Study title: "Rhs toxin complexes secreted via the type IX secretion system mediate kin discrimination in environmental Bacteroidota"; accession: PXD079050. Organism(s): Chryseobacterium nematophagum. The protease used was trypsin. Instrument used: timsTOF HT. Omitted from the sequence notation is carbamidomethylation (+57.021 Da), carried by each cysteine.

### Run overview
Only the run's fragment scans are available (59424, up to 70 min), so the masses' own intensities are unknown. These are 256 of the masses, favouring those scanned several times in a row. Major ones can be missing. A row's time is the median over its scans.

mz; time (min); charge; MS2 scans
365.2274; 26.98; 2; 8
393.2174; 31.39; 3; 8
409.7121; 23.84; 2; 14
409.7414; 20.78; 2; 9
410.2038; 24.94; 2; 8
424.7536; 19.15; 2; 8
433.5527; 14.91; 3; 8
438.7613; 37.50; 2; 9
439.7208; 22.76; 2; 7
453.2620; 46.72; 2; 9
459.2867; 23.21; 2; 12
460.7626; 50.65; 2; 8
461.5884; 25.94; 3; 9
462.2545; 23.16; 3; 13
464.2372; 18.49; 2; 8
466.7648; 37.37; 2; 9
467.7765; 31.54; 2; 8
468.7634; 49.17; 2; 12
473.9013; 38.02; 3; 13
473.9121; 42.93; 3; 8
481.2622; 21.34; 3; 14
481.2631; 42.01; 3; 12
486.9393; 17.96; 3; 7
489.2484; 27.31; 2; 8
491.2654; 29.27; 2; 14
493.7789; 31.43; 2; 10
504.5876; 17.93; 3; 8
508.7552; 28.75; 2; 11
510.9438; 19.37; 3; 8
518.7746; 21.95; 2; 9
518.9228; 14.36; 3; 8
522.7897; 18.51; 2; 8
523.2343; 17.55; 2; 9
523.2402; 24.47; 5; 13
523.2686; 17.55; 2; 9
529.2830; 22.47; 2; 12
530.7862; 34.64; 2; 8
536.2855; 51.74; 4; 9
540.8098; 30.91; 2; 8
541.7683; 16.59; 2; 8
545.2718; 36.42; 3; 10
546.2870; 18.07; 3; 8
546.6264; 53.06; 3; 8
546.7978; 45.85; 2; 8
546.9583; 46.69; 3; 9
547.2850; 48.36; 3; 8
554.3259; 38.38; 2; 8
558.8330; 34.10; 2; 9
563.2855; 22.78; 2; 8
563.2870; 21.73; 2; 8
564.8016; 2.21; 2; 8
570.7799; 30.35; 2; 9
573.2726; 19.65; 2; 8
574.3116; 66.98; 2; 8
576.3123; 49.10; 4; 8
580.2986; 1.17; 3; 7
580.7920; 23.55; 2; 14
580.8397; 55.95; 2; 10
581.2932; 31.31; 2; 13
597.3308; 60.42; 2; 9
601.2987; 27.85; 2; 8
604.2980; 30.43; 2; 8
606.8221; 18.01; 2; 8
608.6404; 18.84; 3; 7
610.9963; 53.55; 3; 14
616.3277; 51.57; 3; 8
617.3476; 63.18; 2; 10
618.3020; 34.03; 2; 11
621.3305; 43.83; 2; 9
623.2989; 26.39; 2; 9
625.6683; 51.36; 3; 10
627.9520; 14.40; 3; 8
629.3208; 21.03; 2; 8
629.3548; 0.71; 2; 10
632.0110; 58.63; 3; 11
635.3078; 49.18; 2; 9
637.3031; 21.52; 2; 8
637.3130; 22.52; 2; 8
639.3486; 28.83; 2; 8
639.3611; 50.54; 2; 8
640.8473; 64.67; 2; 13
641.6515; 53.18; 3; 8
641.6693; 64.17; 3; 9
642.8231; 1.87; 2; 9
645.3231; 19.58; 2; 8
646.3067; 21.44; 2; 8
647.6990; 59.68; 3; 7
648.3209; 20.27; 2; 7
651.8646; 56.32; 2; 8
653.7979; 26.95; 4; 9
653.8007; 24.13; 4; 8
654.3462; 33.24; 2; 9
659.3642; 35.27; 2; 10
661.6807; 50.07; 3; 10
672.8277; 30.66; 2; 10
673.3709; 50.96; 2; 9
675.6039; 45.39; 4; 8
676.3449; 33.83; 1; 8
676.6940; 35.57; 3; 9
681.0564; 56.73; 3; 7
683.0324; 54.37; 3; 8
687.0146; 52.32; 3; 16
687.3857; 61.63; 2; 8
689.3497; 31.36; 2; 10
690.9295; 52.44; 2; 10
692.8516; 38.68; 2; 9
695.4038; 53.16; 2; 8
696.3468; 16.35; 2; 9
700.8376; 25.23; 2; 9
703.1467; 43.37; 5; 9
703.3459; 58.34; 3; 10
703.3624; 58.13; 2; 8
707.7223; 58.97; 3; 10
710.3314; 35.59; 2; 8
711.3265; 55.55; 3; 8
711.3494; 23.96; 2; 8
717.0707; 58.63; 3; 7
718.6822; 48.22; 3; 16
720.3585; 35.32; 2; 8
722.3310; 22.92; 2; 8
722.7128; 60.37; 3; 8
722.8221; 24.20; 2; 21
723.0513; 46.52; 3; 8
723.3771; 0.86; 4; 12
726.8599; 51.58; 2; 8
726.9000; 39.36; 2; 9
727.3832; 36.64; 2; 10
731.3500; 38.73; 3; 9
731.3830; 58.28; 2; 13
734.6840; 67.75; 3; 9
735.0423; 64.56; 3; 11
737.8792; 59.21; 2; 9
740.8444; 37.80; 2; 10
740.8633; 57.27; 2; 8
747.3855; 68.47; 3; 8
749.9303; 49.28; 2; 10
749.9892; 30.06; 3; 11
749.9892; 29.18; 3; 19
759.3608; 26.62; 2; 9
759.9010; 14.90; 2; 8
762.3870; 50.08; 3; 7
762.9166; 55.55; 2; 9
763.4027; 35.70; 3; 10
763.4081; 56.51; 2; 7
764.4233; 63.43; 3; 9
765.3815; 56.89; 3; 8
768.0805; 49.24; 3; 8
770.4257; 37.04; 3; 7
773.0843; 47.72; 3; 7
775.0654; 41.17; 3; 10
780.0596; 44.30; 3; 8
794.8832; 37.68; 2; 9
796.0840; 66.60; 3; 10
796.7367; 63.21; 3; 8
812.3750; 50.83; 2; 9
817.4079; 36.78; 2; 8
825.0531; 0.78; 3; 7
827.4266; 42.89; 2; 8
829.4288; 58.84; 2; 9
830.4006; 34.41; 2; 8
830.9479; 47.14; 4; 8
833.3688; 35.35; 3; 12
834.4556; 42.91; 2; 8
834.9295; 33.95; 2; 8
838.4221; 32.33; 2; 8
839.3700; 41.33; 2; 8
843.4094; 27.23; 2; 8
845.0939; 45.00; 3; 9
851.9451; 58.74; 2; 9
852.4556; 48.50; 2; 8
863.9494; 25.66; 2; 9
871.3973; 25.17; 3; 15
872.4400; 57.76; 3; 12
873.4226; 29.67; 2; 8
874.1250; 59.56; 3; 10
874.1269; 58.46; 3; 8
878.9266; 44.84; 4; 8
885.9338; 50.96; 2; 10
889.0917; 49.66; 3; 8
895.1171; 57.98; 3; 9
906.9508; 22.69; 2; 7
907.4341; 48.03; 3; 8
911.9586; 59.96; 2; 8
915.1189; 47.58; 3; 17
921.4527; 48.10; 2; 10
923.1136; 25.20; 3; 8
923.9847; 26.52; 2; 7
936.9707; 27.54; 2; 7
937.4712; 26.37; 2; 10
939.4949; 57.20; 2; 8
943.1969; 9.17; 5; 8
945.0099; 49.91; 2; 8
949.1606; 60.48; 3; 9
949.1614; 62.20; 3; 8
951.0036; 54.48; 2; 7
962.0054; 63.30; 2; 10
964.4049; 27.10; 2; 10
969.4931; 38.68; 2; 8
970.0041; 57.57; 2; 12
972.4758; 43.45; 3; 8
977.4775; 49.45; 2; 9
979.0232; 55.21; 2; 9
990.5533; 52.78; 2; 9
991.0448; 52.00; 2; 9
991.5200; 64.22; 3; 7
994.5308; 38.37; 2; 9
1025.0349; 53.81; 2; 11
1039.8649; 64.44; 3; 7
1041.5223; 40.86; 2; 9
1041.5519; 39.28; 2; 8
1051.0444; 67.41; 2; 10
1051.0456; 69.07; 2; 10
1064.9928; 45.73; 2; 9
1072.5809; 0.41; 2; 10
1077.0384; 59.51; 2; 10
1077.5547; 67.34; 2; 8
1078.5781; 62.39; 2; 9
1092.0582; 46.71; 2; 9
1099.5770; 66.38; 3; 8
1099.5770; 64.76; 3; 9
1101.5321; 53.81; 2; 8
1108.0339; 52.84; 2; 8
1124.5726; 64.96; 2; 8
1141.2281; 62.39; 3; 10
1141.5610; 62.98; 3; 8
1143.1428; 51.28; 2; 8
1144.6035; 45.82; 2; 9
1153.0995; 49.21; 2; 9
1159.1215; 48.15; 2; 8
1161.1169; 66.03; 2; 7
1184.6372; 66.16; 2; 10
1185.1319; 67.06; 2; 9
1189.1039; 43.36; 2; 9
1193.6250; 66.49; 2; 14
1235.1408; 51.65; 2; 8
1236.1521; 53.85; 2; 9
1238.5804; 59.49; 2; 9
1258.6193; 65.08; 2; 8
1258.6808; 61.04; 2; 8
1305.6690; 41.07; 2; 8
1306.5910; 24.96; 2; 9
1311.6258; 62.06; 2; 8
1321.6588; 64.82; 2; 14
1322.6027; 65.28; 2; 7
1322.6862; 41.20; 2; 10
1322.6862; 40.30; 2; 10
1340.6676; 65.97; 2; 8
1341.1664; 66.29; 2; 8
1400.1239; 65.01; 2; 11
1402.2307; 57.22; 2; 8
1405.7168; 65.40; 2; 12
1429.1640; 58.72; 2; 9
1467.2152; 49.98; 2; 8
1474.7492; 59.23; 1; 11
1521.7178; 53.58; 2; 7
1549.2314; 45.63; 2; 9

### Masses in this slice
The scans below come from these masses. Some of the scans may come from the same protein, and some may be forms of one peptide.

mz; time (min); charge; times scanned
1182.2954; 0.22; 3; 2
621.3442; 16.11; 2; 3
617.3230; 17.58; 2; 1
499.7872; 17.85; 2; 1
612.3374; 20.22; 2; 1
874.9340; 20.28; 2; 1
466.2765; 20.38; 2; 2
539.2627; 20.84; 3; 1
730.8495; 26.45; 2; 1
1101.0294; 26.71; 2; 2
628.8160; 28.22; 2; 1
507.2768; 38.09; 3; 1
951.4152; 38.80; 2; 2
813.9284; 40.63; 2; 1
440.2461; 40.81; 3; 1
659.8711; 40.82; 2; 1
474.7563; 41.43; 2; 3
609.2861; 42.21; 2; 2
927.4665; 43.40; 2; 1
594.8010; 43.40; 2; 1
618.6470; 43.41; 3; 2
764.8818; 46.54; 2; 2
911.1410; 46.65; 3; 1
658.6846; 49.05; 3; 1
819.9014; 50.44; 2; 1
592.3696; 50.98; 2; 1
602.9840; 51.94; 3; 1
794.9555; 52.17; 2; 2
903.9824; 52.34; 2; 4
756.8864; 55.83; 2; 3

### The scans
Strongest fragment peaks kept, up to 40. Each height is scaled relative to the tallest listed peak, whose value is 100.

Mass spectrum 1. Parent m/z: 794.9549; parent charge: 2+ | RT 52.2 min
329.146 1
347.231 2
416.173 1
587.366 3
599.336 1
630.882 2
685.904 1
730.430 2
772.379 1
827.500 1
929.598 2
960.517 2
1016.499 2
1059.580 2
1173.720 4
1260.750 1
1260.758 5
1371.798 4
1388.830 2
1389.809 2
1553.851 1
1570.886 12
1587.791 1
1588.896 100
First choice: EAQSPFLKDLLSIK
Match confidence: 0.99
Peaks accounted for: {"329.15": "b3", "347.23": "y3", "416.17": "b4", "587.37": "y10 2+", "630.88": "y11 2+", "685.90": "y12-H2O 2+", "730.43": "y13 2+", "929.60": "y8", "1016.50": "b9", "1173.72": "y10", "1260.76": "y11", "1371.80": "y12-NH3", "1388.83": "y12", "1588.90": "parent"}

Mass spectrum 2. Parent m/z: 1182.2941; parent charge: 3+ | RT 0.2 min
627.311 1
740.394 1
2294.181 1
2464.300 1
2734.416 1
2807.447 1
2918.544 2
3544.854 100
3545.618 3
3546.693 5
First choice: IGENNVIAAQAGIAGSTTIGDWNQIGGQVGVVGHIK
Match confidence: 0.60
Other possibilities: other (confidence 0.40)
Peaks accounted for: {"627.31": "b6", "740.39": "b7", "2294.18": "y23", "2464.30": "y25", "2734.42": "y28", "2918.54": "y30", "3544.85": "parent"}

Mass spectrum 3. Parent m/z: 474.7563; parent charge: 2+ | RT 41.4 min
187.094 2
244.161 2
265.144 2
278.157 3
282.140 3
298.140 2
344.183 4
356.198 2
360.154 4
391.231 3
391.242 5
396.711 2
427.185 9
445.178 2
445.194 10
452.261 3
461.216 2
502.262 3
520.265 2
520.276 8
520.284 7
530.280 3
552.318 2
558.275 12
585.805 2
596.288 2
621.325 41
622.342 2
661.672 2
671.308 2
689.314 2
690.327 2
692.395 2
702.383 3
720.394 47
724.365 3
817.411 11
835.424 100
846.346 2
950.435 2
First choice: IDVTELMK
Match confidence: 0.99
Peaks accounted for: {"278.16": "y2", "344.18": "int(TEL)", "391.24": "y3", "445.19": "int(DVTE)", "502.26": "y4-H2O", "520.28": "y4", "530.28": "a5", "558.28": "b5", "621.33": "y5", "702.38": "y6-H2O", "720.39": "y6", "817.41": "y7-H2O", "835.42": "y7"}

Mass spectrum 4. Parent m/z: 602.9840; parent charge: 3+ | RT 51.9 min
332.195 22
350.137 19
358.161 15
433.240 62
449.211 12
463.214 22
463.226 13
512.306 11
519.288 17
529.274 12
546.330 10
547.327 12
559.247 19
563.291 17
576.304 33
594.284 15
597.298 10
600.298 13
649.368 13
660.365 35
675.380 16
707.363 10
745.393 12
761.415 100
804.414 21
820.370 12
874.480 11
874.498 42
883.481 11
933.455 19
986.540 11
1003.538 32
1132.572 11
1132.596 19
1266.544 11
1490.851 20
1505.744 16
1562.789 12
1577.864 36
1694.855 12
First choice: IIDYAVEELTNITGQK
Match confidence: 0.90
Peaks accounted for: {"332.20": "y3", "350.14": "int(DYA)", "358.16": "int(VEE)", "433.24": "y4", "546.33": "y5", "576.30": "b5", "660.37": "y6", "675.38": "b6", "761.42": "y7", "804.41": "b7", "874.50": "y8", "933.46": "b8", "1003.54": "y9", "1132.60": "y10", "1562.79": "y14-H2O"}

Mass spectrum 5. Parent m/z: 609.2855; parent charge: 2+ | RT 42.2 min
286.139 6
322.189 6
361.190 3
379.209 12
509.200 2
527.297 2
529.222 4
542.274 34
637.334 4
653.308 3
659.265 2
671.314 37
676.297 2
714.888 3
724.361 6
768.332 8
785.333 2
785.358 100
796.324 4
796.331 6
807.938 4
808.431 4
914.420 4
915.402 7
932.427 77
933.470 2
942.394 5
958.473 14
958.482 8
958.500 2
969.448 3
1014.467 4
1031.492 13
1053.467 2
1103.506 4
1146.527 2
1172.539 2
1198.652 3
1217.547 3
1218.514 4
First choice: ADVFNEYFGR
Match confidence: 0.99
Peaks accounted for: {"286.14": "b3", "361.19": "int(VFN)", "379.21": "y3", "542.27": "y4", "653.31": "y5-H2O", "659.27": "b6-NH3", "671.31": "y5", "676.30": "b6", "768.33": "y6-NH3", "785.36": "y6", "914.42": "y7-H2O", "915.40": "y7-NH3", "932.43": "y7", "1014.47": "y8-NH3", "1031.49": "y8", "1146.53": "y9"}

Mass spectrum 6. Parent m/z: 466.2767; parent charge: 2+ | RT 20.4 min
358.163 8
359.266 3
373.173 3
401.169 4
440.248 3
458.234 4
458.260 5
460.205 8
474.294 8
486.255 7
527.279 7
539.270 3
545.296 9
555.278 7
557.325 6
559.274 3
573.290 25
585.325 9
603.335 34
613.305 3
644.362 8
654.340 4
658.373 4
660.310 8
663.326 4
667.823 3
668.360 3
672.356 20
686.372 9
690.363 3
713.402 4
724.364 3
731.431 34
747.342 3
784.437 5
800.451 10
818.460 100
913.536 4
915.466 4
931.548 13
First choice: ISKEDIVK
Match confidence: 0.99
Peaks accounted for: {"358.16": "int(EDI)", "359.27": "y3", "373.17": "int(KED)", "440.25": "b4-H2O", "458.26": "b4", "460.21": "int(SKED)", "474.29": "y4", "486.26": "int(KEDI)", "545.30": "a5", "555.28": "b5-H2O", "573.29": "b5", "585.33": "y5-H2O", "603.34": "y5", "658.37": "a6", "668.36": "b6-H2O", "686.37": "b6", "731.43": "y6", "800.45": "y7-H2O", "818.46": "y7", "931.55": "parent"}

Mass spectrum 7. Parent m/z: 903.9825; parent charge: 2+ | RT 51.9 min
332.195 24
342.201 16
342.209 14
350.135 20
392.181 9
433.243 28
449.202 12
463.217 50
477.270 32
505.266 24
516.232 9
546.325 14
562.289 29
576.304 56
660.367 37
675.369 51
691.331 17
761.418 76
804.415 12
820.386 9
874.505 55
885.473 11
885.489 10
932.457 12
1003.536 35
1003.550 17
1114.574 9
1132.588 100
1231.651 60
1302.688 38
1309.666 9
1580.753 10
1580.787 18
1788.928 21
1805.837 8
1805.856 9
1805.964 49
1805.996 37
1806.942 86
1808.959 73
Same neutral mass as scan 4, in a different charge state and at about the same time. The peaks in common include that scan's y3, y4, y5, y6, y7, y8, y9 and y10.
First choice: IIDYAVEELTNITGQK
Match confidence: 0.99
Peaks accounted for: {"332.20": "y3", "342.20": "b3", "350.14": "int(DYA)", "392.18": "int(IDY)", "433.24": "y4", "449.20": "int(DYAV)", "463.22": "int(IDYA)", "477.27": "a4", "505.27": "b4", "546.33": "y5", "576.30": "b5", "660.37": "y6", "675.37": "b6", "761.42": "y7", "804.42": "b7", "874.51": "y8", "1003.54": "y9", "1114.57": "y10-H2O", "1132.59": "y10", "1231.65": "y11", "1302.69": "y12", "1580.79": "y14", "1806.94": "parent"}

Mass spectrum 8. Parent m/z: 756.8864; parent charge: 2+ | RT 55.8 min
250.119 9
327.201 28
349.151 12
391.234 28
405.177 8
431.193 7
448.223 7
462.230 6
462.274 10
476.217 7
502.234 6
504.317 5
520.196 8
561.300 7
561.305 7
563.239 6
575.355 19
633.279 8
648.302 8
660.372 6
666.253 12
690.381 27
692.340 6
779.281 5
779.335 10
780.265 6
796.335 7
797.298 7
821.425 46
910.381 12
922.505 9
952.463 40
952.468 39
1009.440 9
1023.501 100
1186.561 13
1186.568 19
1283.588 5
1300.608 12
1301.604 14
First choice: LVNYAMMDALFPK
Match confidence: 0.99
Peaks accounted for: {"327.20": "b3", "349.15": "int(NYA)", "391.23": "y3", "431.19": "int(MDAL)", "504.32": "y4", "561.31": "b5", "575.36": "y5", "690.38": "y6", "692.34": "b6", "821.43": "y7", "952.46": "y8", "1009.44": "b9", "1023.50": "y9", "1186.56": "y10", "1283.59": "y11-NH3", "1300.61": "y11", "1301.60": "y11 13C"}

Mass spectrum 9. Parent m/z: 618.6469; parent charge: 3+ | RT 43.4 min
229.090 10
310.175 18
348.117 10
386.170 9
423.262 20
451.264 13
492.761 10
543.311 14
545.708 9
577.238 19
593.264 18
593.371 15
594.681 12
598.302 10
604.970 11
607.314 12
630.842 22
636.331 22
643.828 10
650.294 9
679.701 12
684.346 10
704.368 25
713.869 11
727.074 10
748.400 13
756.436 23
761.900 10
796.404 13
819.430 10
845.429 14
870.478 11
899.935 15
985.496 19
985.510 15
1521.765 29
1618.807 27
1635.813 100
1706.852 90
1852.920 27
First choice: FANNFFKDNYAVIYK
Match confidence: 0.99
Peaks accounted for: {"310.18": "y2", "423.26": "y3", "577.24": "b5-NH3", "593.37": "y5", "630.84": "y10 2+", "704.37": "y11 2+", "756.44": "y6", "845.43": "y14-NH3 2+", "870.48": "y7", "985.50": "y8", "1521.77": "y12", "1618.81": "y13-NH3", "1635.81": "y13", "1706.85": "y14"}

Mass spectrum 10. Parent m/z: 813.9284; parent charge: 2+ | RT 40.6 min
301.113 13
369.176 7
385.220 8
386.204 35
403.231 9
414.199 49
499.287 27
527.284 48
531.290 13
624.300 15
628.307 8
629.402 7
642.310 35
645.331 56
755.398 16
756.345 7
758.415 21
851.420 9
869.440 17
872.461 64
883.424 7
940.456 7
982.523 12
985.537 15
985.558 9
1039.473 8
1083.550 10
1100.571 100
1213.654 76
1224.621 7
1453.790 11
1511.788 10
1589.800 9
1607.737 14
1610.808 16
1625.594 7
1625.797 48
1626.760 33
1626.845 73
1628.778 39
First choice: GDAGLIDLNINQQQK
Match confidence: 0.99
Peaks accounted for: {"301.11": "b4", "385.22": "y3-H2O", "386.20": "y3-NH3", "403.23": "y3", "414.20": "b5", "499.29": "a6", "527.28": "b6", "531.29": "y4", "624.30": "b7-H2O", "628.31": "y5-NH3", "642.31": "b7", "645.33": "y5", "755.40": "b8", "758.42": "y6", "851.42": "b9-H2O", "869.44": "b9", "872.46": "y7", "982.52": "b10", "985.54": "y8", "1083.55": "y9-NH3", "1100.57": "y9", "1213.65": "y10", "1224.62": "b12", "1626.85": "parent"}

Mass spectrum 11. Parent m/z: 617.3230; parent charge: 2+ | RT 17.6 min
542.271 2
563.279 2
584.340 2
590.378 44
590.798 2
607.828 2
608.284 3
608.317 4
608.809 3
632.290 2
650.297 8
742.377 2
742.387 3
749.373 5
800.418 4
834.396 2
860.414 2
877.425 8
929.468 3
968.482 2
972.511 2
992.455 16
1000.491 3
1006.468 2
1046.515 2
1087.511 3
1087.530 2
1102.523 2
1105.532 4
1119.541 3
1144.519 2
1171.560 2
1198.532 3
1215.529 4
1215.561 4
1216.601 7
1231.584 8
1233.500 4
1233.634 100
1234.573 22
First choice: KIDQVSQ[Deamidated]EASK
Match confidence: 0.98
Peaks accounted for: {"584.34": "b5", "608.32": "parent-H2O 2+", "608.81": "parent-NH3 2+", "632.29": "y6-H2O", "650.30": "y6", "749.37": "y7", "800.42": "b7", "860.41": "y8-NH3", "877.43": "y8", "929.47": "b8", "992.46": "y9", "1000.49": "b9", "1087.53": "b10", "1105.53": "y10", "1233.63": "parent"}

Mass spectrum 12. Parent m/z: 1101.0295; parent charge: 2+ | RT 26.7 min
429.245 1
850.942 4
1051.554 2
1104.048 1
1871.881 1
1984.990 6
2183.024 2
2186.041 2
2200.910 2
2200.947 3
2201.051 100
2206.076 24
First choice: LTDGQGYSYETVKNDQAGVR
Match confidence: 0.60
Other possibilities: other (confidence 0.40)
Peaks accounted for: {"1871.88": "y17", "2201.05": "parent"}

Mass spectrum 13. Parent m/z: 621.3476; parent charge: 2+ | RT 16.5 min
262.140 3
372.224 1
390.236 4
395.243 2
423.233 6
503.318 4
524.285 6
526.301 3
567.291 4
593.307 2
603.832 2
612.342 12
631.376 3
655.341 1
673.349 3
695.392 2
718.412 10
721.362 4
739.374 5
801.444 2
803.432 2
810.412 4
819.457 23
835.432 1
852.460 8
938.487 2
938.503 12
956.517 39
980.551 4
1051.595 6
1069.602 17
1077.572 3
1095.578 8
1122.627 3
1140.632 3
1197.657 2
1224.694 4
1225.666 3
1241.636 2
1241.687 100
First choice: TAIHTSQIKDK
Match confidence: 0.99
Peaks accounted for: {"262.14": "y2", "372.22": "y3-H2O", "390.24": "y3", "395.24": "a4", "423.23": "b4", "503.32": "y4", "524.29": "b5", "526.30": "y9-H2O 2+", "593.31": "b6-H2O", "612.34": "parent-H2O 2+", "631.38": "y5", "718.41": "y6", "721.36": "b7-H2O", "739.37": "b7", "801.44": "y7-H2O", "819.46": "y7", "835.43": "b8-NH3", "852.46": "b8", "938.50": "y8-H2O", "956.52": "y8", "980.55": "b9", "1051.60": "y9-H2O", "1069.60": "y9", "1077.57": "b10-H2O", "1095.58": "b10", "1122.63": "y10-H2O", "1140.63": "y10", "1241.69": "parent"}

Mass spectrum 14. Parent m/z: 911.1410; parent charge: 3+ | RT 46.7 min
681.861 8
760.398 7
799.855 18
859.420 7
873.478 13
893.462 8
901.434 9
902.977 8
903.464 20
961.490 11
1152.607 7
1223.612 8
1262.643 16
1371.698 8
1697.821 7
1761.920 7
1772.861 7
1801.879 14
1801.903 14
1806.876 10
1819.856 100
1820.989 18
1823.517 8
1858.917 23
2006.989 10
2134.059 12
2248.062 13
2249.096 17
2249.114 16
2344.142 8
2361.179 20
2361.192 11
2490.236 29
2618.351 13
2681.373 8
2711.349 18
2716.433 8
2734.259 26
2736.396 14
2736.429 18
First choice: IKELNQFPYEVFVYGKDQSGLEK
Match confidence: 0.90
Peaks accounted for: {"873.48": "b7", "961.49": "y9", "1223.61": "y11", "1262.64": "b10", "1858.92": "y16", "2134.06": "y18", "2248.06": "y19", "2344.14": "y20-NH3", "2361.18": "y20", "2490.24": "y21", "2618.35": "y22"}

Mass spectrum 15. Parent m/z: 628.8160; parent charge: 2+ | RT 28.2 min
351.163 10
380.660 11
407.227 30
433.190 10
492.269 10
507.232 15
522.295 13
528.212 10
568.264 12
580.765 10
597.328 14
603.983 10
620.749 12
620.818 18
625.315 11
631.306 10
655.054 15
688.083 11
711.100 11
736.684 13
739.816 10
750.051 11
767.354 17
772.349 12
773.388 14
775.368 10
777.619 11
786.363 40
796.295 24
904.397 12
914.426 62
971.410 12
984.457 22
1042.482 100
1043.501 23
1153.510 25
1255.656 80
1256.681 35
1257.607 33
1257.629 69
First choice: TLGAGAYESPYK
Match confidence: 0.90
Peaks accounted for: {"407.23": "y3", "786.36": "y6", "914.43": "y8", "1042.48": "y10"}

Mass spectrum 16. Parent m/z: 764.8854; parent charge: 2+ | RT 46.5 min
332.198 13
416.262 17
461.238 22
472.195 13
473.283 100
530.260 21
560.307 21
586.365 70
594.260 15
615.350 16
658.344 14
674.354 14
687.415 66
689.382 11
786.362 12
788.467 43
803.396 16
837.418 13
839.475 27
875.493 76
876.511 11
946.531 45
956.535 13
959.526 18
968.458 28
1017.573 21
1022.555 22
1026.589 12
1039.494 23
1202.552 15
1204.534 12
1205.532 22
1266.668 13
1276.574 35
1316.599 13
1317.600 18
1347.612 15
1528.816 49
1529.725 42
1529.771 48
Relative to scan 8, this peptide measures about 16.00 Da heavier. Shifted by that mass: scan 8's y7 to 837.42, y8 to 968.46, y9 to 1039.49, y10 to 1202.55, y11 to 1316.60.
First choice: LVNYAMM[Oxidation]DALFPK
Match confidence: 0.90
Peaks accounted for: {"837.42": "y7", "968.46": "y8", "1039.49": "y9", "1202.55": "y10", "1316.60": "y11", "1317.60": "y11 13C"}

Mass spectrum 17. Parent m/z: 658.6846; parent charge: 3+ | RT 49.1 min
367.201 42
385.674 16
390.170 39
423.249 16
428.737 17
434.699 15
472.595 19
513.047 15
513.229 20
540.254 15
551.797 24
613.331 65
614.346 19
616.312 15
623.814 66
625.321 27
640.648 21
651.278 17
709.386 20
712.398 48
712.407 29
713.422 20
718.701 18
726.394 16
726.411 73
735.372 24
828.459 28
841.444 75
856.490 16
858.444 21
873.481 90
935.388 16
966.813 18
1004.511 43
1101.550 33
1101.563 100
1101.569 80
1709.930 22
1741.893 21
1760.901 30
First choice: IKELNQFPYEVFVYGK
Match confidence: 0.90
Peaks accounted for: {"367.20": "y3", "428.74": "b7-NH3 2+", "613.33": "y5", "616.31": "y10-NH3 2+", "709.39": "b6-NH3", "712.41": "y6", "726.41": "b6", "735.37": "int(PYEVFV)", "841.44": "y7", "873.48": "b7", "1004.51": "y8", "1101.56": "y9"}

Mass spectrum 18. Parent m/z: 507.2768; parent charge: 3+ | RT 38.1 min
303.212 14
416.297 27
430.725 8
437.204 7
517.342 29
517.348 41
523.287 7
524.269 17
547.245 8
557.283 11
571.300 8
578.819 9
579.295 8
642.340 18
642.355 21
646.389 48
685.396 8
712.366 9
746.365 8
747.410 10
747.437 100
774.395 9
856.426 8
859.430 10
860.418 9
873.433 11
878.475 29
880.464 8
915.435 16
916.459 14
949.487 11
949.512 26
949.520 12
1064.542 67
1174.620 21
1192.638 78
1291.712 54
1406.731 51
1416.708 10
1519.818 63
First choice: no confident match

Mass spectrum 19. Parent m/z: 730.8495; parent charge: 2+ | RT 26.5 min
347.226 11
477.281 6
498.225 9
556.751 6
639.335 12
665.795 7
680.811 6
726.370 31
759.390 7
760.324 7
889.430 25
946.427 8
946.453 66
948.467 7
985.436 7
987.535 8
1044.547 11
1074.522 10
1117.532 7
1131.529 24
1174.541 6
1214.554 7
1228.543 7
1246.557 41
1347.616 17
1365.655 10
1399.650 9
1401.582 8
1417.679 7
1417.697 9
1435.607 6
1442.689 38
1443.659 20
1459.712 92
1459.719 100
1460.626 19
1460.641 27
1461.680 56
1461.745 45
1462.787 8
First choice: LTDGQGYSYETVK
Match confidence: 0.99
Peaks accounted for: {"347.23": "y3", "498.23": "b5-NH3", "639.34": "y5", "665.80": "y12-NH3 2+", "726.37": "y6", "889.43": "y7", "946.45": "y8", "985.44": "b9", "1074.52": "y9", "1131.53": "y10", "1228.54": "y11-H2O", "1246.56": "y11", "1347.62": "y12"}

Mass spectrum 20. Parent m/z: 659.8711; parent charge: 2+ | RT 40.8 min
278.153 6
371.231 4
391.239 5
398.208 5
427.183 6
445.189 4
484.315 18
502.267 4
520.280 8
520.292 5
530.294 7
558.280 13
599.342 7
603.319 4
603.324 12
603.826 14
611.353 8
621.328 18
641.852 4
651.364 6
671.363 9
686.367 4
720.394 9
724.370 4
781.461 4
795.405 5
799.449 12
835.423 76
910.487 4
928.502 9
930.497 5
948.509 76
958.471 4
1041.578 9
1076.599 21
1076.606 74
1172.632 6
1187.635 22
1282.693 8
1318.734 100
Compared with scan 3, the neutral mass is about 370.23 Da heavier. The peaks in common include scan 3's y2, y3, y4, y5, y6 and y7. Moved by the same mass: that scan's b5 to 928.50 (b8 here).
First choice: LEKIDVTELMK
Match confidence: 0.99
Peaks accounted for: {"278.15": "y2", "371.23": "b3", "391.24": "y3", "484.32": "b4", "502.27": "y4-H2O", "520.28": "y4", "530.29": "y9-NH3 2+", "599.34": "b5", "603.32": "y5-H2O", "603.32": "y10 2+", "603.83": "y10 2+ 13C", "621.33": "y5", "651.36": "parent-NH3 2+", "720.39": "y6", "799.45": "b7", "835.42": "y7", "910.49": "b8-H2O", "928.50": "b8", "930.50": "y8-H2O", "948.51": "y8", "1041.58": "b9", "1076.60": "y9", "1172.63": "b10", "1187.64": "y10-H2O", "1318.73": "parent"}

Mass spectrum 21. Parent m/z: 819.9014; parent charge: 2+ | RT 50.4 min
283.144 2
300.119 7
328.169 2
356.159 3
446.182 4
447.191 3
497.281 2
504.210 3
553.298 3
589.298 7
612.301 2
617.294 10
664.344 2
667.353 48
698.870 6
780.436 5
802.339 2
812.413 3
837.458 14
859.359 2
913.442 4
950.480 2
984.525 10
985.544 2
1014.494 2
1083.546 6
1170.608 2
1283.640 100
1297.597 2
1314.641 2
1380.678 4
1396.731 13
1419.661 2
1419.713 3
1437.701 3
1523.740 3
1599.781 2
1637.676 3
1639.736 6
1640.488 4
First choice: not identified

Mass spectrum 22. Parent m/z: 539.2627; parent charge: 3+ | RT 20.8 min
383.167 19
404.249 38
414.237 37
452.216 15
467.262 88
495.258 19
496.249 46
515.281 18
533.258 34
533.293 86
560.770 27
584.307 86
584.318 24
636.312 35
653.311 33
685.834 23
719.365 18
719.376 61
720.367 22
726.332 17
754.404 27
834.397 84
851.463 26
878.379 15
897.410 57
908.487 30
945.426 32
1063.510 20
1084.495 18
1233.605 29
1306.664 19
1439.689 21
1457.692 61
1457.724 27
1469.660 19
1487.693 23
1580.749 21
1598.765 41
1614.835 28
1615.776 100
First choice: GTSHLGTQDWEKEK
Match confidence: 0.50
Other possibilities: GTSHIGTQDWEKEK (confidence 0.50)
The sequence fits with Ile and with Leu.
Peaks accounted for under the best match: {"383.17": "b4", "404.25": "y3", "496.25": "b5", "515.28": "y4-H2O", "533.26": "parent-H2O 3+", "533.29": "y4", "560.77": "y9 2+", "636.31": "b7-H2O", "685.83": "y11 2+", "719.38": "y5", "726.33": "b13-H2O 2+", "834.40": "y6", "897.41": "b9", "945.43": "y7-NH3", "1063.51": "y8", "1233.61": "y10", "1439.69": "y12-H2O", "1457.69": "y12", "1469.66": "b13", "1615.78": "parent"}

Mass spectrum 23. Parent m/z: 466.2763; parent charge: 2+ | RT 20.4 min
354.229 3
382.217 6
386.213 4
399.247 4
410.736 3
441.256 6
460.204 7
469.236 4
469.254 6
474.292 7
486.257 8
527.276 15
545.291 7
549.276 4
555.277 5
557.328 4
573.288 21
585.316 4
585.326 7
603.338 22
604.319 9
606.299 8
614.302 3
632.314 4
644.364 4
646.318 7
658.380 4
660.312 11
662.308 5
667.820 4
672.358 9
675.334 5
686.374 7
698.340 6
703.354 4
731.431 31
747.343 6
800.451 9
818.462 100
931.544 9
Same precursor as scan 6 and at about the same time. Shared peaks include that scan's b5, b6, y4, y5, y6 and y7.
First choice: ISKEDIVK
Match confidence: 0.99
Peaks accounted for: {"460.20": "int(SKED)", "474.29": "y4", "486.26": "int(KEDI)", "545.29": "a5", "555.28": "b5-H2O", "573.29": "b5", "585.33": "y5-H2O", "603.34": "y5", "658.38": "a6", "686.37": "b6", "731.43": "y6", "800.45": "y7-H2O", "818.46": "y7", "931.54": "parent"}

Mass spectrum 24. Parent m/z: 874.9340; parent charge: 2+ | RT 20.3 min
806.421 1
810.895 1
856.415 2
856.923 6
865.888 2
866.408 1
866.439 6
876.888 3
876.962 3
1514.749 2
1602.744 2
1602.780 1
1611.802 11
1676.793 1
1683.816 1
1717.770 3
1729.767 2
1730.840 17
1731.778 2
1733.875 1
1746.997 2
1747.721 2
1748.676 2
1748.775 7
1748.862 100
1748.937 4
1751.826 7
First choice: HPN[Deamidated]GQQTTIGTSEHLK
Match confidence: 0.25
Other possibilities: HPNGQQ[Deamidated]TTIGTSEHLK (confidence 0.10); HPNGQ[Deamidated]QTTIGTSEHLK (confidence 0.10); other (confidence 0.55)
These differ only in where the modification sits.
Peaks accounted for under the best match: {"866.41": "parent-NH3 2+", "1514.75": "y14", "1602.74": "b15", "1611.80": "y15", "1748.86": "parent"}

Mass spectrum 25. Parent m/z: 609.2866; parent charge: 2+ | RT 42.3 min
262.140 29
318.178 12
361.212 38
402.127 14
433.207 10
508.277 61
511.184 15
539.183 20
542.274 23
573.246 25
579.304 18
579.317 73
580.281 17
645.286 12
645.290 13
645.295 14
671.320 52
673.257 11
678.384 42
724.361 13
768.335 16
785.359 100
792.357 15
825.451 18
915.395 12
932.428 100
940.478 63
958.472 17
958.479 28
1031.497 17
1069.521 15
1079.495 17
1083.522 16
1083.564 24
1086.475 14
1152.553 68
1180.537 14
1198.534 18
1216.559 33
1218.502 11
Same precursor as scan 5 and at about the same time. The peaks in common include that scan's y4, y5, y6, y7 and y8.
First choice: ADVFNEYFGR
Match confidence: 0.99
Peaks accounted for: {"433.21": "b4", "542.27": "y4", "671.32": "y5", "768.34": "y6-NH3", "785.36": "y6", "915.40": "y7-NH3", "932.43": "y7", "1031.50": "y8"}

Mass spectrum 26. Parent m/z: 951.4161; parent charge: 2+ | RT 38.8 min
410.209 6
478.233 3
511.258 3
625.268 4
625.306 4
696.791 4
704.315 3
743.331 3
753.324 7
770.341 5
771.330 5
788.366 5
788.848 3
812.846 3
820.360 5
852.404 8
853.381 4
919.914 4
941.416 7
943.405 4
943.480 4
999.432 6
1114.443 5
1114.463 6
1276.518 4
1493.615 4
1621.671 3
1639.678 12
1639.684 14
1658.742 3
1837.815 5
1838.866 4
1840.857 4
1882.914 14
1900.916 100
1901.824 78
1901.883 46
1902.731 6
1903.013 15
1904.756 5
First choice: VYFTNYDM[Oxidation]VQM[Oxidation]EMAK
Match confidence: 0.80
Other possibilities: VYFTNYDM[Oxidation]VQMEMSK (confidence 0.10); VYFTNYDM[Oxidation]VQMEM[Oxidation]AK (confidence 0.05)
Peaks accounted for under the best match: {"410.21": "b3", "478.23": "y4", "511.26": "b4", "625.27": "y5", "625.31": "b5", "753.32": "y6", "770.34": "b6-H2O", "771.33": "b6-NH3", "788.37": "b6", "852.40": "y7", "999.43": "y8", "1114.46": "y9", "1621.67": "y13-H2O", "1639.68": "y13", "1901.82": "parent"}

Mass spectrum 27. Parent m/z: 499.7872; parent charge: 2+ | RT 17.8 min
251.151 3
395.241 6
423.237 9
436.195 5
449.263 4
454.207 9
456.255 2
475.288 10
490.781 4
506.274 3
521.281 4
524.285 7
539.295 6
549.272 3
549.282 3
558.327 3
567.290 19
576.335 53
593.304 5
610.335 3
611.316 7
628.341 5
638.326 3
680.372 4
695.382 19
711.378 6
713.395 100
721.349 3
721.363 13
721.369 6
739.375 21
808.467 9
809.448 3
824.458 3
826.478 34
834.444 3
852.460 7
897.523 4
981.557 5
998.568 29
Relative to scan 13, the neutral mass is about 243.12 Da lighter. Recurring here: that scan's b4, b5, b7 and b8. Shifted by that mass: that scan's y6 to 475.29 (y4 here), y7 to 576.34 (y5 here), y8 to 713.40 (y6 here), y9 to 826.48 (y7 here), y10 to 897.52 (y8 here).
First choice: TAIHTSQIK
Match confidence: 0.99
Peaks accounted for: {"251.15": "int(IH)", "395.24": "a4", "423.24": "b4", "449.26": "y8 2+", "454.21": "int(HTSQ)", "475.29": "y4", "490.78": "parent-H2O 2+", "506.27": "b5-H2O", "524.29": "b5", "558.33": "y5-H2O", "576.34": "y5", "593.30": "b6-H2O", "611.32": "b6", "695.38": "y6-H2O", "711.38": "a7", "713.40": "y6", "721.36": "b7-H2O", "739.38": "b7", "808.47": "y7-H2O", "809.45": "y7-NH3", "826.48": "y7", "834.44": "b8-H2O", "852.46": "b8", "897.52": "y8", "998.57": "parent"}

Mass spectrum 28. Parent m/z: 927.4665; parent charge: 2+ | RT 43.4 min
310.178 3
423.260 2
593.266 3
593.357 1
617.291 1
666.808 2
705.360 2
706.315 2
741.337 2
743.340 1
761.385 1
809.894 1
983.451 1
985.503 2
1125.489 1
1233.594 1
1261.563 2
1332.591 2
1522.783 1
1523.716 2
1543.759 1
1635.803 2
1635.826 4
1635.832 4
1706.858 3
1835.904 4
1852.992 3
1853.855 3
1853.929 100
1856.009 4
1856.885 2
The same neutral mass as scan 9, in a different charge state and at about the same time. Recurring here: that scan's y2, y3, y5, y8, y13 and y14.
First choice: FANNFFKDNYAVIYK
Match confidence: 0.99
Peaks accounted for: {"310.18": "y2", "423.26": "y3", "593.36": "y5", "666.81": "b11 2+", "741.34": "b6", "761.39": "y12 2+", "809.89": "y13-NH3 2+", "985.50": "y8", "1261.56": "b10", "1332.59": "b11", "1635.83": "y13", "1706.86": "y14", "1853.93": "parent"}

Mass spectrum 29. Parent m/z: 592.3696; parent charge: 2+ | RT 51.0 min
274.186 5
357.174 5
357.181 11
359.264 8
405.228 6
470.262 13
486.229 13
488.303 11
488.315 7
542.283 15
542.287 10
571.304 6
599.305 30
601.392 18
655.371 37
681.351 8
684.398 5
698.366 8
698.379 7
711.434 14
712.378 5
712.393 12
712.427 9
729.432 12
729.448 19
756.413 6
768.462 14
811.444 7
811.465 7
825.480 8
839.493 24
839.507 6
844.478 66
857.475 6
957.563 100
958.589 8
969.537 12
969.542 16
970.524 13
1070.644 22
First choice: LLLDQIELVK
Match confidence: 0.99
Peaks accounted for: {"357.17": "int(LDQ)", "359.26": "y3", "470.26": "int(LLDQ)", "488.30": "y4", "601.39": "y5", "711.43": "y6-H2O", "712.43": "y6-NH3", "729.45": "y6", "825.48": "b7", "844.48": "y7", "957.56": "y8", "1070.64": "y9"}
Another precursor seems to contribute: DVMAILHMVR, charge 2, m/z 592.82; its peaks: y2 274.19, y3 405.23, y4 542.29, y5 655.37, y7 839.49

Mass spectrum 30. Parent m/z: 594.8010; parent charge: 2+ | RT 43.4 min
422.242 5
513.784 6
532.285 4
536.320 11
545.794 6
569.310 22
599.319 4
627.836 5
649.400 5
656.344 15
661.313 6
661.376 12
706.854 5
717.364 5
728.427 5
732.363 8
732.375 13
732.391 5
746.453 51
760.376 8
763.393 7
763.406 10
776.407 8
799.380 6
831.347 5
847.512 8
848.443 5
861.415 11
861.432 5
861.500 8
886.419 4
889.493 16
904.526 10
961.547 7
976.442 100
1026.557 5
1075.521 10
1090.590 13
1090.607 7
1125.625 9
First choice: LVDEYFGAFK
Match confidence: 0.99
Peaks accounted for: {"422.24": "y4", "569.31": "y5", "732.38": "y6", "861.42": "y7", "976.44": "y8", "1075.52": "y9"}

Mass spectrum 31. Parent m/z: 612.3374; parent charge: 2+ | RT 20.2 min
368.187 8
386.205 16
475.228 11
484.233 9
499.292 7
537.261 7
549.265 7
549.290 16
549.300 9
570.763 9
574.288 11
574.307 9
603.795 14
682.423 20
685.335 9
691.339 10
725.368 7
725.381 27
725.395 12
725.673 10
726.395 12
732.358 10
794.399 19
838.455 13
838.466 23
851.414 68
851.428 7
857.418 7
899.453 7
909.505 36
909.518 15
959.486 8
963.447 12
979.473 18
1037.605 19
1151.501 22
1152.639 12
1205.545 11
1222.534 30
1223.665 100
First choice: ADKAIYSQTVK
Match confidence: 0.99
Peaks accounted for: {"368.19": "b4-H2O", "386.21": "b4", "499.29": "b5", "725.38": "y6", "732.36": "b7-NH3", "838.47": "y7", "909.51": "y8", "1037.61": "y9", "1152.64": "y10", "1223.67": "parent"}

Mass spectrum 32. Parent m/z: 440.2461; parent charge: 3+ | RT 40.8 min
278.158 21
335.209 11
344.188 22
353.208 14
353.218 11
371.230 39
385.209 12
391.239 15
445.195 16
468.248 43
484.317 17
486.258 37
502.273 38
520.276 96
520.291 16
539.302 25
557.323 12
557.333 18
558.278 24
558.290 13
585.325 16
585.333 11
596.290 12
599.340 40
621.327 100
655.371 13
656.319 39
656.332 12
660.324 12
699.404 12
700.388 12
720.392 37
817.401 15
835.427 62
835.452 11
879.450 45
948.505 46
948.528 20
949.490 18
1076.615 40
The same neutral mass as scan 20, in a different charge state and at about the same time. Recurring here: that scan's y2, y3, y4, y5, y6, y7, y8 and y9.
First choice: LEKIDVTELMK
Match confidence: 0.99
Peaks accounted for: {"278.16": "y2", "353.22": "b3-H2O", "371.23": "b3", "391.24": "y3", "445.20": "int(DVTE)", "484.32": "b4", "486.26": "int(EKID)", "502.27": "y4-H2O", "520.28": "y4", "599.34": "b5", "621.33": "y5", "720.39": "y6", "817.40": "y7-H2O", "835.43": "y7", "948.51": "y8", "1076.62": "y9"}

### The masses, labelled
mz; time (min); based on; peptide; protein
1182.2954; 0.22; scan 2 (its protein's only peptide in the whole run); IGENNVIAAQAGIAGSTTIGDWNQIGGQVGVVGHIK (uncertain); lpxD, if the peptide is right (rests on one peptide)
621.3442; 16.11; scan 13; TAIHTSQIKDK; Insulinase family protein (A0A3M7LG34)
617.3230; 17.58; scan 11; KIDQVSQ[Deamidated]EASK; Insulinase family protein (A0A3M7LG34)
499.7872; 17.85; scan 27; TAIHTSQIK; Insulinase family protein (A0A3M7LG34)
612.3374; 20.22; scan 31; ADKAIYSQTVK; Insulinase family protein (A0A3M7LG34)
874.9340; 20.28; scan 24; HPN[Deamidated]GQQTTIGTSEHLK (only a guess); Insulinase family protein (A0A3M7LG34), if the peptide is right
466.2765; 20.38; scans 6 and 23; ISKEDIVK; Insulinase family protein (A0A3M7LG34)
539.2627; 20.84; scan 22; GTSHLGTQDWEKEK (I or L uncertain); Insulinase family protein (A0A3M7LG34)
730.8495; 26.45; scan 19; LTDGQGYSYETVK; Insulinase family protein (A0A3M7LG34)
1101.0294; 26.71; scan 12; LTDGQGYSYETVKNDQAGVR (uncertain); Insulinase family protein (A0A3M7LG34), if the peptide is right
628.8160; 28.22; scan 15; TLGAGAYESPYK; Insulinase family protein (A0A3M7LG34)
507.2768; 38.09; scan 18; unassigned; -
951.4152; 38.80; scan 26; VYFTNYDM[Oxidation]VQM[Oxidation]EMAK (modification uncertain); Insulinase family protein (A0A3M7LG34)
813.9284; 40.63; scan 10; GDAGLIDLNINQQQK; Insulinase family protein (A0A3M7LG34)
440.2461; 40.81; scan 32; LEKIDVTELMK; Insulinase family protein (A0A3M7LG34)
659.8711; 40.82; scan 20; LEKIDVTELMK; Insulinase family protein (A0A3M7LG34)
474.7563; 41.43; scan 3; IDVTELMK; Insulinase family protein (A0A3M7LG34)
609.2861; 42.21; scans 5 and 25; ADVFNEYFGR; Insulinase family protein (A0A3M7LG34)
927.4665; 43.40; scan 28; FANNFFKDNYAVIYK; Insulinase family protein (A0A3M7LG34)
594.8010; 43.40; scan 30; LVDEYFGAFK; Insulinase family protein (A0A3M7LG34)
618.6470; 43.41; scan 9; FANNFFKDNYAVIYK; Insulinase family protein (A0A3M7LG34)
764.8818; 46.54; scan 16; LVNYAMM[Oxidation]DALFPK; Insulinase family protein (A0A3M7LG34)
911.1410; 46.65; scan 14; IKELNQFPYEVFVYGKDQSGLEK; Insulinase family protein (A0A3M7LG34)
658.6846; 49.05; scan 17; IKELNQFPYEVFVYGK; Insulinase family protein (A0A3M7LG34)
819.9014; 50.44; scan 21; unassigned; -
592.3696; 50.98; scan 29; LLLDQIELVK; Insulinase family protein (A0A3M7LG34)
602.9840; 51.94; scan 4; IIDYAVEELTNITGQK; rplE
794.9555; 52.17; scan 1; EAQSPFLKDLLSIK; Insulinase family protein (A0A3M7LG34)
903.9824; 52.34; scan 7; IIDYAVEELTNITGQK; rplE
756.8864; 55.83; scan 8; LVNYAMMDALFPK; Insulinase family protein (A0A3M7LG34)

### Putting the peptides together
- Scans 1, 3, 5, 6, 8, 9, 10, 11, 13, 14, 15, 16, 17, 19, 20, 22, 23, 25, 26, 27, 28, 29, 30, 31 and 32: 20 peptides of Insulinase family protein (D1632_00705, A0A3M7LG34). These scans cover residues 26-38, 97-110, 138-148, 227-239, 291-300, 359-385, 408-417, 474-496, 520-533, 546-556, 652-662, 703-713, 715-737, 765-779 and 794-803 of its 970 residues. Scans 12 and 24 may belong here too.